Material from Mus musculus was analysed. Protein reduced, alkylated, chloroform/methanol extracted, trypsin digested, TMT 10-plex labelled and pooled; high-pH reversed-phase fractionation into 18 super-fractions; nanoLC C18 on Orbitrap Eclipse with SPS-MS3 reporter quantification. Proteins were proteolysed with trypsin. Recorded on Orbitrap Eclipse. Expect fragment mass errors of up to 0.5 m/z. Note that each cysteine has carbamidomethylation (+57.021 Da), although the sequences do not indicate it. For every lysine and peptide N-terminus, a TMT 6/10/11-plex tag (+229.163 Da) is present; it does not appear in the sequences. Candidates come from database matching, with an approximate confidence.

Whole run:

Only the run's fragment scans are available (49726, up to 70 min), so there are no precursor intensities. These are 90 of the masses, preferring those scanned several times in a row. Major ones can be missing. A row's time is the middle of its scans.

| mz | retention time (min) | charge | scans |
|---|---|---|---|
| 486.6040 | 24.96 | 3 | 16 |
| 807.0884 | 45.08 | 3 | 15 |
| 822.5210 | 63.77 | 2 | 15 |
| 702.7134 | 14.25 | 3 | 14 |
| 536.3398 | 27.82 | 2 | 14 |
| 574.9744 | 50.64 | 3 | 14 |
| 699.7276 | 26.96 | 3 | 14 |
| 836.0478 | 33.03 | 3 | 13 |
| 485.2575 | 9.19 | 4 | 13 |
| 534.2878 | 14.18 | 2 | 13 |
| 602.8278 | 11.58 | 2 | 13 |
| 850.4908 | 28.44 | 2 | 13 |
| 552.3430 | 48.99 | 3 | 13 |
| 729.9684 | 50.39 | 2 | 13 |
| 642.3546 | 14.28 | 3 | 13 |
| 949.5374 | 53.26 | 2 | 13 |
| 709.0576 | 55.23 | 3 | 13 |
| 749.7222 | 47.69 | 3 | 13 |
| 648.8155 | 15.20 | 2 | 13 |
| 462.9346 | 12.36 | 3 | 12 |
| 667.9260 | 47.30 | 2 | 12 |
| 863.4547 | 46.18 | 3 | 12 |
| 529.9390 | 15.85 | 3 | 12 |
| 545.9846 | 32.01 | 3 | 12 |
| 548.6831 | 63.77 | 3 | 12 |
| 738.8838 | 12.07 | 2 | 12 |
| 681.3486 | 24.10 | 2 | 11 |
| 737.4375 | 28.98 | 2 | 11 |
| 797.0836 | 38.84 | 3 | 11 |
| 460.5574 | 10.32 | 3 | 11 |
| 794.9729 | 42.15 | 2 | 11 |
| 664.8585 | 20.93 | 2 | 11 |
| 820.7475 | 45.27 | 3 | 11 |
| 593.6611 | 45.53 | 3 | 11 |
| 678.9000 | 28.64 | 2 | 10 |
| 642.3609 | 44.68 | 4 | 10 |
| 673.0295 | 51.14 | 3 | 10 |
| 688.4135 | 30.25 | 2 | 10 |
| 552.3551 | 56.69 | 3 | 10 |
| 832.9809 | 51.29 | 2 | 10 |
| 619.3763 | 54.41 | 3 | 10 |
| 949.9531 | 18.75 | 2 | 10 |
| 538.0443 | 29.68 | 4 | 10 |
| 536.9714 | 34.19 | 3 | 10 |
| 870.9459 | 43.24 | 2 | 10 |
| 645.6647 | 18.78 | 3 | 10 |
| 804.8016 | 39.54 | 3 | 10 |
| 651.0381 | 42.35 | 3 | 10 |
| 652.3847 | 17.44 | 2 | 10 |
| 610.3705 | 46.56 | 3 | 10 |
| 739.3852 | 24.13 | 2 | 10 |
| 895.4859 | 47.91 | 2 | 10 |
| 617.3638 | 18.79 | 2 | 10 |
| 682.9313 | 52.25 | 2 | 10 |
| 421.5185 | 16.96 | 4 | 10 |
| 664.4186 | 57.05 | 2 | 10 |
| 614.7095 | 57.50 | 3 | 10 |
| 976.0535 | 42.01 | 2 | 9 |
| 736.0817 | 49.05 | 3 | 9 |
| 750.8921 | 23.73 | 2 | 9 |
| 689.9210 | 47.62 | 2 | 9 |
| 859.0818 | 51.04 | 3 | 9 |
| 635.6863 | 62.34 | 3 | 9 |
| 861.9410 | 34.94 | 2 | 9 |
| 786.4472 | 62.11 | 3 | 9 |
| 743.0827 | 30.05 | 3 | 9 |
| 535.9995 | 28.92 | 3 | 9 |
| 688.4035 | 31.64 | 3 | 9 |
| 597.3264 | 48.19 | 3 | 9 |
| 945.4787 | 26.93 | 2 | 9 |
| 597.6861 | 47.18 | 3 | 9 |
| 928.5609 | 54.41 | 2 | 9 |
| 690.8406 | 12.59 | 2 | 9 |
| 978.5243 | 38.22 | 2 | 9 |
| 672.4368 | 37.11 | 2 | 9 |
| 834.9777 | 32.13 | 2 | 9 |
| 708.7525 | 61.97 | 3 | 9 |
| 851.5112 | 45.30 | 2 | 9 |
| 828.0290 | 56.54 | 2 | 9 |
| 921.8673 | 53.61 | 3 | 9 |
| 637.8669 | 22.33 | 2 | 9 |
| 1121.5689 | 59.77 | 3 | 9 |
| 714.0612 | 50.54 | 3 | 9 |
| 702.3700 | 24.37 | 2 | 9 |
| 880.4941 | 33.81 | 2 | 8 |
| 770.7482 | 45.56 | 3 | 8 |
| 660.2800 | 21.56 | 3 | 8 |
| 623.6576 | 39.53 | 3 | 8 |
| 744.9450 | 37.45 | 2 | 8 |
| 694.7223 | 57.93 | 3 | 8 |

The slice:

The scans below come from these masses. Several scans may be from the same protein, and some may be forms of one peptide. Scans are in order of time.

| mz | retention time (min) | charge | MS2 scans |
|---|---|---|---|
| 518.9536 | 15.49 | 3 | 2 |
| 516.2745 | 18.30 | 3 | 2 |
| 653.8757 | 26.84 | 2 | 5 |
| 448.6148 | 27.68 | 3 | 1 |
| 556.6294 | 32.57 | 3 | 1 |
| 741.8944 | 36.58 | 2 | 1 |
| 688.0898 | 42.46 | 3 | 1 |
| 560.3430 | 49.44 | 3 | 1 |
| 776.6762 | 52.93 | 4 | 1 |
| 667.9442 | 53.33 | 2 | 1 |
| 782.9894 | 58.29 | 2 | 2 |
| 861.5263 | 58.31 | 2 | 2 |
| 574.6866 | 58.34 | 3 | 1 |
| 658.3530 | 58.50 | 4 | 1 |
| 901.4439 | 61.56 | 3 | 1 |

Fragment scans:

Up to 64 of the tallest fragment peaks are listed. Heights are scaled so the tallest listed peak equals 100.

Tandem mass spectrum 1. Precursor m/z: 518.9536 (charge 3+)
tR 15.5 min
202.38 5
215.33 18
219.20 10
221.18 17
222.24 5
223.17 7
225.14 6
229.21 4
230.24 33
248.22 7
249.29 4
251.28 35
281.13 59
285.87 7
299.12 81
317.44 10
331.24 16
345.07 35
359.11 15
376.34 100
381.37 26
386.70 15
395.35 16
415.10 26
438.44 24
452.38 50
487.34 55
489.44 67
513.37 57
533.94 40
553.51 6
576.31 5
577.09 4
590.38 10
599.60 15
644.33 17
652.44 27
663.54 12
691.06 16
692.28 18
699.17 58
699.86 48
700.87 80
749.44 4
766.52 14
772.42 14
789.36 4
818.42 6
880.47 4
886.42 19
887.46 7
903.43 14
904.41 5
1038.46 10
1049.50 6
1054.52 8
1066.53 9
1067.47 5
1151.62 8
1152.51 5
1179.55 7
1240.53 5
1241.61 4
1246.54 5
Best candidate: RDCQNYIK
Reliability: very strong
Not ruled out: none found
Protein: Semaphorin-4B (Sema4b, Q62179)
Fragment assignments:
ion	m/z
b2++	251.28
b3++	331.24
y1	376.34
b4++	395.35
b5++	452.38
y2	489.44
precursor-H2O+++	513.37
b6++	533.94
y7-H2O++	576.31
b7++	590.38
b3-NH3	644.33
y3	652.44
y4	766.52
b4-NH3	772.42
b4	789.36
b5-NH3	886.42
b5-NH3 iso1	887.46
b5	903.43
b5 iso1	904.41
b6-NH3	1049.50
y6	1054.52
b6	1066.53
b6 iso1	1067.47
b7	1179.55

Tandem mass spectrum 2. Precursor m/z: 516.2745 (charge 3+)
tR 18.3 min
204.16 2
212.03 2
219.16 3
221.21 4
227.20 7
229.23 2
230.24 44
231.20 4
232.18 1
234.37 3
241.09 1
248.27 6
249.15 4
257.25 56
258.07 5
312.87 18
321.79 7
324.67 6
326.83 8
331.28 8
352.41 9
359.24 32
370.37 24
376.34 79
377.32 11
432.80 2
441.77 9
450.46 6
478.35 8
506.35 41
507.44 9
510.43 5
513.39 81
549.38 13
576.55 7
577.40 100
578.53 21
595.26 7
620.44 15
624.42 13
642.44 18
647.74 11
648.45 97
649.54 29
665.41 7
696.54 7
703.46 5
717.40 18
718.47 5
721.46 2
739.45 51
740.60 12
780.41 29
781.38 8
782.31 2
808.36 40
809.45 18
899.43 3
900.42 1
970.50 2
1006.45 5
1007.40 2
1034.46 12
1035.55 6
Best candidate: EFAACPEHK
Reliability: very strong
Not ruled out: none found
Protein: Caspase-1 (Casp1, P29452)
Fragment assignments:
ion	m/z
y2++	257.25
y3++	321.79
a1	331.28
b1	359.24
y4++	370.37
y1	376.34
y1 iso1	377.32
y5++	450.46
a2	478.35
b2	506.35
b2 iso1	507.44
y2	513.39
a3	549.38
b3	577.40
b3 iso1	578.53
a4	620.44
y3-H2O	624.42
y3	642.44
b4	648.45
b4 iso1	649.54
y4-H2O	721.46
y4	739.45
y4 iso1	740.60
b5	808.36
b5 iso1	809.45
y5	899.43
y5 iso1	900.42
y6	970.50
b7	1034.46
b7 iso1	1035.55

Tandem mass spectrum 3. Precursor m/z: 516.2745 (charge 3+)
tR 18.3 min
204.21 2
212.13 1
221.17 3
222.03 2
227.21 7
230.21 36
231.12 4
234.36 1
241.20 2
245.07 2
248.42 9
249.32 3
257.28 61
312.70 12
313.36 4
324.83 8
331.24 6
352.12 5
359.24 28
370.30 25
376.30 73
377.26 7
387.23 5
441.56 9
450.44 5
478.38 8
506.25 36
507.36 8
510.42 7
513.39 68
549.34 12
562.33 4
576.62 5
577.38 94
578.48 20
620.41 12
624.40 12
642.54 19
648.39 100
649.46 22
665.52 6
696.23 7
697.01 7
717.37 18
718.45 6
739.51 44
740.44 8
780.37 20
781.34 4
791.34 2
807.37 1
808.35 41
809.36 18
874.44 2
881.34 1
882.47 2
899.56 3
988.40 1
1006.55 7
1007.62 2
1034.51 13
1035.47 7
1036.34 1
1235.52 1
Same precursor as scan 2 and at about the same time. The peaks in common include that scan's y1, y2, y2++, y3, y4, y4++, y5 and y5++.
Best candidate: EFAACPEHK
Reliability: very strong
Not ruled out: none found
Protein: Caspase-1 (Casp1, P29452)
Fragment assignments:
ion	m/z
y2++	257.28
b4++	324.83
a1	331.24
b1	359.24
y4++	370.30
y1	376.30
y1 iso1	377.26
y5++	450.44
a2	478.38
b2	506.25
b2 iso1	507.36
precursor-H2O+++	510.42
y2	513.39
a3	549.34
b3	577.38
b3 iso1	578.48
a4	620.41
y3-H2O	624.40
y3	642.54
b4	648.39
b4 iso1	649.46
y4	739.51
y4 iso1	740.44
a5	780.37
b5	808.35
b5 iso1	809.36
y5	899.56
b7	1034.51
b7 iso1	1035.47

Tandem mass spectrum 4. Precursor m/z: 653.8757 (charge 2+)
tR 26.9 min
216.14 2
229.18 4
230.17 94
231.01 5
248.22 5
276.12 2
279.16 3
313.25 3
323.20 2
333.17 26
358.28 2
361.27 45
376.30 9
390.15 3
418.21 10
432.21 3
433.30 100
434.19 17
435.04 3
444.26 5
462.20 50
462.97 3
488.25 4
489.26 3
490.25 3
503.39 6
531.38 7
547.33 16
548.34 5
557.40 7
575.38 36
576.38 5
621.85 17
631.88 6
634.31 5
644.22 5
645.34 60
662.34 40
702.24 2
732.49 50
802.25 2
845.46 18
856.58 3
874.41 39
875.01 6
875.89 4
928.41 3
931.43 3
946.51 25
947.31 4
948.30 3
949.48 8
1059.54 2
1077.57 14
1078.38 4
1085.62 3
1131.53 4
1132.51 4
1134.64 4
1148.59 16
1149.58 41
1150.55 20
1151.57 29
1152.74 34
Best candidate: MTISPDGK
Reliability: very strong
Not ruled out: none found
Protein: Cell adhesion molecule CEACAM18 (Ceacam18, Q9D871)
Fragment assignments:
ion	m/z
y4++	323.20
a1	333.17
y1-H2O	358.28
b1	361.27
y1	376.30
y2	433.30
b2-H2O	444.26
b2	462.20
a3	547.33
y3	548.34
b3-H2O	557.40
b3	575.38
b3 iso1	576.38
a4	634.31
y4	645.34
b4	662.34
y5	732.49
y6	845.46
b6	874.41
y7-H2O	928.41
b7	931.43
y7	946.51

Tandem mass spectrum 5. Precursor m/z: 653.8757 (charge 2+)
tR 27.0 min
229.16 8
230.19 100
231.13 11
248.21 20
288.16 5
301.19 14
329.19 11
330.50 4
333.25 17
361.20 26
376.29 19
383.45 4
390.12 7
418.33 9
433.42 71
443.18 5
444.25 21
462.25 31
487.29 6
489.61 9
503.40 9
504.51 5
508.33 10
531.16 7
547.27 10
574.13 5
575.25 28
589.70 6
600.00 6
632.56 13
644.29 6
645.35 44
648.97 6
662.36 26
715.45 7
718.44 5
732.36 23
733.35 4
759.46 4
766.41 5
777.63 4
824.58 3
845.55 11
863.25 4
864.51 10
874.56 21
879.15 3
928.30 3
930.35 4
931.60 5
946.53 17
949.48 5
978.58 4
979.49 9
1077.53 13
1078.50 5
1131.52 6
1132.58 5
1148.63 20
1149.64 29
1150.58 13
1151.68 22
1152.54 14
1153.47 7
Same precursor as scan 4 and at about the same time. Shared peaks include scan 4's b6, b7, y1, y2, y4, y5, y6 and y7.
Best candidate: MTISPDGK
Reliability: very strong
Not ruled out: none found
Protein: Cell adhesion molecule CEACAM18 (Ceacam18, Q9D871)
Fragment assignments:
ion	m/z
a1	333.25
b1	361.20
y1	376.29
y2	433.42
b2-H2O	444.25
b2	462.25
a3	547.27
b3	575.25
b4-H2O	644.29
y4	645.35
b4	662.36
y5-NH3	715.45
y5	732.36
y5 iso1	733.35
b5	759.46
y6	845.55
b6	874.56
b7	931.60
y7	946.53

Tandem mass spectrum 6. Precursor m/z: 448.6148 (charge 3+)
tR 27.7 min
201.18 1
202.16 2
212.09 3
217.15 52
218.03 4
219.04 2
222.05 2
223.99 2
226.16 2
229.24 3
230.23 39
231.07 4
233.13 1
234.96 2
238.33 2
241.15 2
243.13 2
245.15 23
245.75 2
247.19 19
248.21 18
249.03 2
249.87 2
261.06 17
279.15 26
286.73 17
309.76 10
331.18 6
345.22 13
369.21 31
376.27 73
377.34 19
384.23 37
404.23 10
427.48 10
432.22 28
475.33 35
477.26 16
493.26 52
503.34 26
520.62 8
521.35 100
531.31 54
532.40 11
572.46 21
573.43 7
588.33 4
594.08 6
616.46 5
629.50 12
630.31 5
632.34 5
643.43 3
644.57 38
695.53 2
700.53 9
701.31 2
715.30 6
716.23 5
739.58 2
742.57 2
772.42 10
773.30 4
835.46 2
Best candidate: DSVIAGPVK
Reliability: very strong
Not ruled out: none found
Protein: Coronin-2A (Coro2a, Q8C0P5)
Fragment assignments:
ion	m/z
y2++	238.33
y3++	286.73
b1	345.22
y1	376.27
y1 iso1	377.34
a2	404.23
b2	432.22
y2	475.33
a3	503.34
b3	531.31
b3 iso1	532.40
y3	572.46
y3 iso1	573.43
y4	629.50
y4 iso1	630.31
y5	700.53
b5	715.30
b6	772.42
b6 iso1	773.30

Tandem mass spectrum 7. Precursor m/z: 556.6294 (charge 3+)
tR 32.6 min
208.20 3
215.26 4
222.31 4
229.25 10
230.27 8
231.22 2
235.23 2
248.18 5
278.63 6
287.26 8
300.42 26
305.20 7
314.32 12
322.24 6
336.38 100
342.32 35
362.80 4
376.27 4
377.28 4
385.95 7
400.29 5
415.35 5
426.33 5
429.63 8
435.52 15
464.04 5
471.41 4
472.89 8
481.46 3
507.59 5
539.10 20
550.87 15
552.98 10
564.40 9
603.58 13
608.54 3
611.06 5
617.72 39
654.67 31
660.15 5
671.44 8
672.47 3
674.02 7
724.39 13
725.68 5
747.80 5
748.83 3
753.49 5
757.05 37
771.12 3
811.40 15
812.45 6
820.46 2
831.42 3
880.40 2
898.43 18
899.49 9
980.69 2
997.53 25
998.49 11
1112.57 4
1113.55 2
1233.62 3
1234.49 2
Best candidate: RGLDVSSCEIFR
Reliability: very strong
Not ruled out: none found
Protein: Coronin-2A (Coro2a, Q8C0P5)
Fragment assignments:
ion	m/z
b2++	222.31
y2-NH3	305.20
y2	322.24
b4++	336.38
y5++	362.80
b5++	385.95
a2	415.35
b2-NH3	426.33
b6++	429.63
b7++	472.89
precursor-H2O+++	550.87
b8++	552.98
y4	564.40
b9++	617.72
b4	671.44
b4 iso1	672.47
b10++	674.02
y5	724.39
b5-NH3	753.49
y6	811.40
y6 iso1	812.45
y7-H2O	880.40
y7	898.43
y7 iso1	899.49
y8	997.53
y8 iso1	998.49
y9	1112.57
y9 iso1	1113.55
b9	1233.62
b9 iso1	1234.49

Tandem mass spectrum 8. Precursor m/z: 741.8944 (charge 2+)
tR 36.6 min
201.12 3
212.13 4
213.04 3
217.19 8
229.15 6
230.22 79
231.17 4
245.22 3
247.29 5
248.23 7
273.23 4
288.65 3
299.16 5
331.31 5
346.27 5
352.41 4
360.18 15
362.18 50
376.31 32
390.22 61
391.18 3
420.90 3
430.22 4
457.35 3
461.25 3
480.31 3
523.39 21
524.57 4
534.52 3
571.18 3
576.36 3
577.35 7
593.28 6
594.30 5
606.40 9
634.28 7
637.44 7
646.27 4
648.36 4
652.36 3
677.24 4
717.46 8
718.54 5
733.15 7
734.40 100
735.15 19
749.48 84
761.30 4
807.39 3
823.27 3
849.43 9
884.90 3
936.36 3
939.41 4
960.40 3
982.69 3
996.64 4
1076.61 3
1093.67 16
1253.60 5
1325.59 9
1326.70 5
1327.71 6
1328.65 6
Best candidate: CPFDPNFK
Reliability: very strong
Not ruled out: none found
Protein: Semaphorin-4B (Sema4b, Q62179)
Fragment assignments:
ion	m/z
a1	362.18
y1	376.31
b1	390.22
b1 iso1	391.18
y2	523.39
y2 iso1	524.57
a3	606.40
b3	634.28
y3	637.44
y4-NH3	717.46
y4	734.40
b4	749.48
y5	849.43
b6	960.40
y6	996.64
y7-NH3	1076.61
y7	1093.67

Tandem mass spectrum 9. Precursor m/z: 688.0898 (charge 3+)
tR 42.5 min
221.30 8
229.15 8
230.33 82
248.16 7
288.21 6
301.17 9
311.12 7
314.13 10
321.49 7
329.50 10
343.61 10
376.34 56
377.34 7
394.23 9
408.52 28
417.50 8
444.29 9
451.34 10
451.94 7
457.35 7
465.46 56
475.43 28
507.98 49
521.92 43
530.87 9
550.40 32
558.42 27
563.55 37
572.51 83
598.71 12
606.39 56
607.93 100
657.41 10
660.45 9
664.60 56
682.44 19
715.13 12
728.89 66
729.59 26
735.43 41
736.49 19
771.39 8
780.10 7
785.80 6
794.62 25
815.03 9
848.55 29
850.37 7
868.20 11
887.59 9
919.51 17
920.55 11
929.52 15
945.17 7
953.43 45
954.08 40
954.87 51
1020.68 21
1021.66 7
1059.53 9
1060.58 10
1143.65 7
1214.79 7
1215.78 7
Best candidate: VKENLTALEMVK
Reliability: very strong
Not ruled out: none found
Protein: Caspase-1 (Casp1, P29452)
Fragment assignments:
ion	m/z
y1	376.34
y1 iso1	377.34
b3++	408.52
y6-H2O++	451.34
y2-H2O	457.35
b4++	465.46
y2	475.43
b5++	521.92
y8-H2O++	558.42
b6-H2O++	563.55
b6++	572.51
y3	606.39
b7++	607.93
b8++	664.60
precursor-H2O+++	682.44
b9++	728.89
y4	735.43
y4 iso1	736.49
b10++	794.62
y5	848.55
y6	919.51
y6 iso1	920.55
b4	929.52
y7	1020.68
y7 iso1	1021.66
b6	1143.65
b7	1214.79
b7 iso1	1215.78

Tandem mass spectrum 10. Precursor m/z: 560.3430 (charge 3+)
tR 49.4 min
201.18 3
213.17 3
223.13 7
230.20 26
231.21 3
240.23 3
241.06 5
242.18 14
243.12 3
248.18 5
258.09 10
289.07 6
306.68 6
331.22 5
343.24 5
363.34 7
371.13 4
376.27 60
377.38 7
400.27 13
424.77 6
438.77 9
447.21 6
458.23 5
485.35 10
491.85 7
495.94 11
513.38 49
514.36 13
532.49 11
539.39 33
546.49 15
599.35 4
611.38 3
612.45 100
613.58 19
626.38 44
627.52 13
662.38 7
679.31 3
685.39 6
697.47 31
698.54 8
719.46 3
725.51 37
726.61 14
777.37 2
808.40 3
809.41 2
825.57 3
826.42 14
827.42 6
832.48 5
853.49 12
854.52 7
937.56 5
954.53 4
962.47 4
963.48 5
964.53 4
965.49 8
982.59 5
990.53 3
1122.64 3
Best candidate: LGIVLQEASYK
Reliability: very strong
Not ruled out: none found
Protein: Coronin-2A (Coro2a, Q8C0P5)
Fragment assignments:
ion	m/z
b1	343.24
b5++	363.34
y1	376.27
y1 iso1	377.38
b2	400.27
a3	485.35
b7++	491.85
b3	513.38
b3 iso1	514.36
y2	539.39
b4	612.45
b4 iso1	613.58
y3	626.38
y3 iso1	627.52
y4	697.47
y4 iso1	698.54
b5	725.51
b5 iso1	726.61
y5-H2O	808.40
y5	826.42
y5 iso1	827.42
b6	853.49
b6 iso1	854.52
y6	954.53
b7	982.59
b9-H2O	1122.64

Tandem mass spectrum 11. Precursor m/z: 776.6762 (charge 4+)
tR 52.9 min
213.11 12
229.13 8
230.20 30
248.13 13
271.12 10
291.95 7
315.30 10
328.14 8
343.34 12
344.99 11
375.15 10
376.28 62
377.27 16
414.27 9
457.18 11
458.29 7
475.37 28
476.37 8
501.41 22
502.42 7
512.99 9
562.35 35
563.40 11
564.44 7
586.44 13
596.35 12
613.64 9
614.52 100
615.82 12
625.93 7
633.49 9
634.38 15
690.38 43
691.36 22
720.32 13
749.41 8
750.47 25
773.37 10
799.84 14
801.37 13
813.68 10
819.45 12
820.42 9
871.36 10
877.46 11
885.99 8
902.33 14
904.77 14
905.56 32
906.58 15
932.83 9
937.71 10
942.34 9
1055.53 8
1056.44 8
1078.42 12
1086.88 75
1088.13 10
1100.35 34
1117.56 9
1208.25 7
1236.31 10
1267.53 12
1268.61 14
Best candidate: LASLYQPDLASRPWTQDIEGASVK
Reliability: very strong
Not ruled out: none found
Protein: Semaphorin-4B (Sema4b, Q62179)
Fragment assignments:
ion	m/z
a1	315.30
b1	343.34
y1	376.28
y1 iso1	377.27
b2	414.27
y2	475.37
y2 iso1	476.37
b3	501.41
b3 iso1	502.42
y3	562.35
y3 iso1	563.40
a4	586.44
b4	614.52
y4	633.49
y5	690.38
y5 iso1	691.36
a5	749.41
b12++	773.37
y6	819.45
y14++	902.33
b6	905.56
b6 iso1	906.58
y15++	937.71
b17++	1086.88
y18++	1100.35
b8	1117.56
b20++	1236.31

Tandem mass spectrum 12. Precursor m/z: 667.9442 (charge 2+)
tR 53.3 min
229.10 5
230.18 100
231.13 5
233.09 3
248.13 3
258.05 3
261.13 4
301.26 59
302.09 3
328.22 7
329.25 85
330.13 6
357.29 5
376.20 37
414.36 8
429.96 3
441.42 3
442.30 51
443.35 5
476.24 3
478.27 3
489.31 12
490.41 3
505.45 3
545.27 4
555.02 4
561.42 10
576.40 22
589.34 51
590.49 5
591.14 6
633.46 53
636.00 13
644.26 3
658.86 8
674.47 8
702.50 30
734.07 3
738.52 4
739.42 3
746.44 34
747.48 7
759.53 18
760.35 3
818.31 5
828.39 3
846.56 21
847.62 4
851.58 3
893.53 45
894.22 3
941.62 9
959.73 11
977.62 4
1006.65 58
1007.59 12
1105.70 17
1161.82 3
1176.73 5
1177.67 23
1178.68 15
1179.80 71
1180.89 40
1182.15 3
Best candidate: VLFLGSLK
Reliability: very strong
Not ruled out: none found
Protein: Coronin-2A (Coro2a, Q8C0P5)
Fragment assignments:
ion	m/z
a1	301.26
b1	329.25
y1	376.20
a2	414.36
b2	442.30
b2 iso1	443.35
y2	489.31
y2 iso1	490.41
a3	561.42
y3	576.40
b3	589.34
b3 iso1	590.49
y4	633.46
precursor-H2O++	658.86
a4	674.47
b4	702.50
y5	746.44
y5 iso1	747.48
b5	759.53
b5 iso1	760.35
b6	846.56
b6 iso1	847.62
y6	893.53
b7-H2O	941.62
b7	959.73
y7	1006.65
y7 iso1	1007.59

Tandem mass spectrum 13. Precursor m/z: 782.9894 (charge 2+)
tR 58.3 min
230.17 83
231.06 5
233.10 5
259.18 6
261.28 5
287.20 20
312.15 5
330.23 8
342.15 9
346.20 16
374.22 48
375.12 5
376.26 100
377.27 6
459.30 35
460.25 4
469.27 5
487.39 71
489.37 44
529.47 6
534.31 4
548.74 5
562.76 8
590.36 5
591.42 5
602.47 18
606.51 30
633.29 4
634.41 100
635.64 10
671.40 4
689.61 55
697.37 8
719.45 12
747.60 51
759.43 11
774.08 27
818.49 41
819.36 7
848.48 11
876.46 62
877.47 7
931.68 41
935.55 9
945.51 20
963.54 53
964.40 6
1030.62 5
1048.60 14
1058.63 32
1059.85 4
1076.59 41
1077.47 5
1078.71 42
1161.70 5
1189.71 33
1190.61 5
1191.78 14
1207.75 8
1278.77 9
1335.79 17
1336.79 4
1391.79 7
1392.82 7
Best candidate: GSLFIESLIK
Reliability: very strong
Not ruled out: none found
Protein: Caspase-1 (Casp1, P29452)
Fragment assignments:
ion	m/z
a1	259.18
b1	287.20
a2	346.20
b2	374.22
b2 iso1	375.12
y1	376.26
y1 iso1	377.27
a3	459.30
b3-H2O	469.27
b3	487.39
y2	489.37
y3	602.47
b4	634.41
y4-H2O	671.40
y4	689.61
a5	719.45
b5	747.60
precursor-H2O++	774.08
y5	818.49
y5 iso1	819.36
a6	848.48
b6	876.46
b6 iso1	877.47
y6	931.68
a7	935.55
b7-H2O	945.51
b7	963.54
b7 iso1	964.40
a8	1048.60
b8-H2O	1058.63
b8	1076.59
b8 iso1	1077.47
y7	1078.71
a9	1161.70
b9	1189.71
b9 iso1	1190.61
y8	1191.78
y9	1278.77

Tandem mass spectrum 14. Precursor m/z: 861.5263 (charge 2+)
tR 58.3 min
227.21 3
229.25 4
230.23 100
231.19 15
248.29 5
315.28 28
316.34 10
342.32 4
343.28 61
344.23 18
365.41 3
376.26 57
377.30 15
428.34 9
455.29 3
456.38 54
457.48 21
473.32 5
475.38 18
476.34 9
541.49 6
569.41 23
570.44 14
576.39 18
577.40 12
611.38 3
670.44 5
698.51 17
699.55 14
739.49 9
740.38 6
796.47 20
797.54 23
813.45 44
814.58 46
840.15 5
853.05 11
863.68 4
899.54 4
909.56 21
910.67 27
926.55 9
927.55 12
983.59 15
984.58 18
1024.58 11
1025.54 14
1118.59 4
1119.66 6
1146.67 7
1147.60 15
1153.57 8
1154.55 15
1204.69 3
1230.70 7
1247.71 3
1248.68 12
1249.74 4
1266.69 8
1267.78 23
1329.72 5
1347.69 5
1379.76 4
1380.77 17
Best candidate: LLLEDLGYTVK
Reliability: very strong
Not ruled out: none found
Protein: Caspase-1 (Casp1, P29452)
Fragment assignments:
ion	m/z
a1	315.28
b1	343.28
y1	376.26
y1 iso1	377.30
a2	428.34
y6++	455.29
b2	456.38
b2 iso1	457.48
y2	475.38
a3	541.49
b3	569.41
y3	576.39
a4	670.44
b4	698.51
y4	739.49
y5	796.47
b5	813.45
y6	909.56
b6	926.55
b7	983.59
y7	1024.58
a8	1118.59
b8	1146.67
y8	1153.57
b9-NH3	1230.70
b9	1247.71
y9-H2O	1248.68
y9	1266.69
b10-NH3	1329.72
y10	1379.76

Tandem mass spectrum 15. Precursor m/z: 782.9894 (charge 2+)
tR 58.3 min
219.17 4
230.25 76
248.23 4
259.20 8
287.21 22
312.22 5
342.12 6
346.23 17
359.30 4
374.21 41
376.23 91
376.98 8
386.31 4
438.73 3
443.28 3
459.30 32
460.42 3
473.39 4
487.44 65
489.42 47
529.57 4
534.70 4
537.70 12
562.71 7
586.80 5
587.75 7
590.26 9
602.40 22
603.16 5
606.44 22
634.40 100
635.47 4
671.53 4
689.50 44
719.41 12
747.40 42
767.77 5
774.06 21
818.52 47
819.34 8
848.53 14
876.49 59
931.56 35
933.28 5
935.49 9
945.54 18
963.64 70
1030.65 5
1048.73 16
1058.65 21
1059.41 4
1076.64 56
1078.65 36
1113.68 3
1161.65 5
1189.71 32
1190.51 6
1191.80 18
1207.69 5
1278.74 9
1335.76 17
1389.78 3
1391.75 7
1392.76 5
Same precursor as scan 13 and at about the same time. Recurring here: scan 13's y2, y3, y4, y5, y6, y7, y8 and y9.
Best candidate: GSLFIESLIK
Reliability: very strong
Not ruled out: none found
Protein: Caspase-1 (Casp1, P29452)
Fragment assignments:
ion	m/z
a1	259.20
b1	287.21
a2	346.23
y1-NH3	359.30
b2	374.21
y1	376.23
a3	459.30
b3	487.44
y2	489.42
y3	602.40
a4	606.44
b4	634.40
b4 iso1	635.47
y4-H2O	671.53
y4	689.50
a5	719.41
b5	747.40
precursor-H2O++	774.06
y5	818.52
y5 iso1	819.34
a6	848.53
b6	876.49
y6	931.56
a7	935.49
b7-H2O	945.54
b7	963.64
b8-H2O	1058.65
b8	1076.64
y7	1078.65
a9	1161.65
b9	1189.71
b9 iso1	1190.51
y8	1191.80
y9	1278.74

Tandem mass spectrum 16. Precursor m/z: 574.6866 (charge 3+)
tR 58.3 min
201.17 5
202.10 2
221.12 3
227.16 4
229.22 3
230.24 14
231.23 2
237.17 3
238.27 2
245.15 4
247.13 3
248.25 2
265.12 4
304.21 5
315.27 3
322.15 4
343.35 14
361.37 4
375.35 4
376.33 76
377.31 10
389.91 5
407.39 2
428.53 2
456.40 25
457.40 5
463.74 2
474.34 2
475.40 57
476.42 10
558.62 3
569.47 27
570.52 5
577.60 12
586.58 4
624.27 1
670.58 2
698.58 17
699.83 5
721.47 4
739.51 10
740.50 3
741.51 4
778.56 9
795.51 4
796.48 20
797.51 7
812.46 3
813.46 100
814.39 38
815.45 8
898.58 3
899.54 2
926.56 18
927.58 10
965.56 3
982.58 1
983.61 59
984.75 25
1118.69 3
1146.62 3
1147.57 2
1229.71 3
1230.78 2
The same neutral mass as scan 14, in a different charge state and at about the same time. Recurring here: scan 14's b5, b6, b7, b8, y1, y2, y4 and y5.
Best candidate: LLLEDLGYTVK
Reliability: very strong
Not ruled out: none found
Protein: Caspase-1 (Casp1, P29452)
Fragment assignments:
ion	m/z
a1	315.27
b1	343.35
y1	376.33
y1 iso1	377.31
y5-H2O++	389.91
b5++	407.39
b2	456.40
y2	475.40
y2 iso1	476.42
b3	569.47
b3 iso1	570.52
y8++	577.60
b4	698.58
y4-H2O	721.47
y4	739.51
y4 iso1	740.50
y5-H2O	778.56
b5-H2O	795.51
y5	796.48
y5 iso1	797.51
b5	813.46
b5 iso1	814.39
b6	926.56
b6 iso1	927.58
b7	983.61
b7 iso1	984.75
b8	1146.62
b8 iso1	1147.57
b9-H2O	1229.71
b9-H2O iso1	1230.78

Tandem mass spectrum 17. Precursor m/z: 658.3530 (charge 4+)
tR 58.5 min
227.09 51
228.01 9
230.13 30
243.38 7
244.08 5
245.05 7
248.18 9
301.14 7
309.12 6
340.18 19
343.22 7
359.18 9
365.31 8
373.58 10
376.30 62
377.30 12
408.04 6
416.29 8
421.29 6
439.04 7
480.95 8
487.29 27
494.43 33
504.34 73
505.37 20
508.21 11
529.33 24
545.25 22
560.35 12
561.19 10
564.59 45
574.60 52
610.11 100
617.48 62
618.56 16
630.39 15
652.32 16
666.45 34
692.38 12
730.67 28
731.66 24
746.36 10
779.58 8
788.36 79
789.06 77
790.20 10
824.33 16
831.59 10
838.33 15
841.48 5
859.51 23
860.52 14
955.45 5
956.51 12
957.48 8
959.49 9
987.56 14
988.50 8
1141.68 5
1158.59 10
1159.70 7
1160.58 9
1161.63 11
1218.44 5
Best candidate: YDHTLQCAIEDVPEILQK
Reliability: very strong
Not ruled out: none found
Protein: Cell adhesion molecule CEACAM18 (Ceacam18, Q9D871)
Fragment assignments:
ion	m/z
a1	365.31
y1	376.30
y1 iso1	377.30
b6++	494.43
y2	504.34
y2 iso1	505.37
b2	508.21
b7++	574.60
b8++	610.11
y3	617.48
y3 iso1	618.56
b9++	666.45
y4 or b10++	730.67
b4	746.36
b11-H2O++	779.58
b11++	788.36
b12++	838.33
b5 or y5	859.51
y6	956.51
y6 iso1	957.48
b6	987.56
b6 iso1	988.50

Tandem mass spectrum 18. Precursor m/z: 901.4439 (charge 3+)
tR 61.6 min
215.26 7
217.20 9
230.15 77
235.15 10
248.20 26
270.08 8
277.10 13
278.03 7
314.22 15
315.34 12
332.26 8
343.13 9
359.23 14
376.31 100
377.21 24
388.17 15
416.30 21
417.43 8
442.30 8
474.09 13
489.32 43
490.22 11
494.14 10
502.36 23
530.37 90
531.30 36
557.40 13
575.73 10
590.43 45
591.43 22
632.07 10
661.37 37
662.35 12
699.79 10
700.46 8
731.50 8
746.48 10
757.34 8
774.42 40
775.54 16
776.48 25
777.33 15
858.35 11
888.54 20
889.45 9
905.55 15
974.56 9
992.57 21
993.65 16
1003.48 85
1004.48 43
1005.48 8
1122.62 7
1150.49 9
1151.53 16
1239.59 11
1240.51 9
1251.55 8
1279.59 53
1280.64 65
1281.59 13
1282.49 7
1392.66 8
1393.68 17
Best candidate: WNPFNDFEIASCSEDATIK
Reliability: very strong
Not ruled out: none found
Protein: Coronin-2A (Coro2a, Q8C0P5)
Fragment assignments:
ion	m/z
b3++	314.22
y1-NH3	359.23
y1	376.31
y1 iso1	377.21
b1	416.30
b1 iso1	417.43
y2	489.32
y2 iso1	490.22
a2	502.36
b2	530.37
b2 iso1	531.30
y3	590.43
y3 iso1	591.43
y4	661.37
y4 iso1	662.35
a4	746.48
b4-NH3	757.34
b4	774.42
b4 iso1	775.54
y5	776.48
y5 iso1	777.33
b5 or y6-NH3	888.54
y6	905.55
y7-H2O	974.56
y7	992.57
y7 iso1	993.65
b6	1003.48
b6 iso1	1004.48
a7	1122.62
b7	1150.49
y9	1239.59
y9 iso1	1240.51
b8	1279.59
b9	1392.66

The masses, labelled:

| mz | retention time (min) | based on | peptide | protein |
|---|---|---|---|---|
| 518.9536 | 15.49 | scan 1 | RDCQNYIK | Sema4b |
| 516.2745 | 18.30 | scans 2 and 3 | EFAACPEHK | Casp1 |
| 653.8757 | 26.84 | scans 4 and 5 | MTISPDGK | Ceacam18 |
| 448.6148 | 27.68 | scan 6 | DSVIAGPVK | Coro2a |
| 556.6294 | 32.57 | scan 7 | RGLDVSSCEIFR | Coro2a |
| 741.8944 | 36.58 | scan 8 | CPFDPNFK | Sema4b |
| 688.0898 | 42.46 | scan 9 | VKENLTALEMVK | Casp1 |
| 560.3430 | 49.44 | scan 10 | LGIVLQEASYK | Coro2a |
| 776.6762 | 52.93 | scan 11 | LASLYQPDLASRPWTQDIEGASVK | Sema4b |
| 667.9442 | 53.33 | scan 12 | VLFLGSLK | Coro2a |
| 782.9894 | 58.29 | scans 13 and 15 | GSLFIESLIK | Casp1 |
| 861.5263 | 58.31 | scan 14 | LLLEDLGYTVK | Casp1 |
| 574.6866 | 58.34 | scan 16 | LLLEDLGYTVK | Casp1 |
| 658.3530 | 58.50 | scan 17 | YDHTLQCAIEDVPEILQK | Ceacam18 |
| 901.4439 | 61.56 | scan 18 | WNPFNDFEIASCSEDATIK | Coro2a |

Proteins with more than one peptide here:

- Scans 1, 8 and 11: 3 peptides of Semaphorin-4B (Sema4b, Q62179). These scans cover residues 116-123, 172-179 and 539-562 of its 823 residues.
- Scans 2, 3, 9, 13, 14, 15 and 16: 4 peptides of Caspase-1 (Casp1, P29452). These scans cover residues 190-212, 216-224 and 344-353 of its 402 residues.
- Scans 4, 5 and 17: 2 peptides of Cell adhesion molecule CEACAM18 (Ceacam18, Q9D871). These scans cover residues 183-190 and 200-217 of its 376 residues.
- Scans 6, 7, 10, 12 and 18: 5 peptides of Coronin-2A (Coro2a, Q8C0P5). These scans cover residues 90-108, 166-174, 211-221, 228-235 and 328-339 of its 524 residues.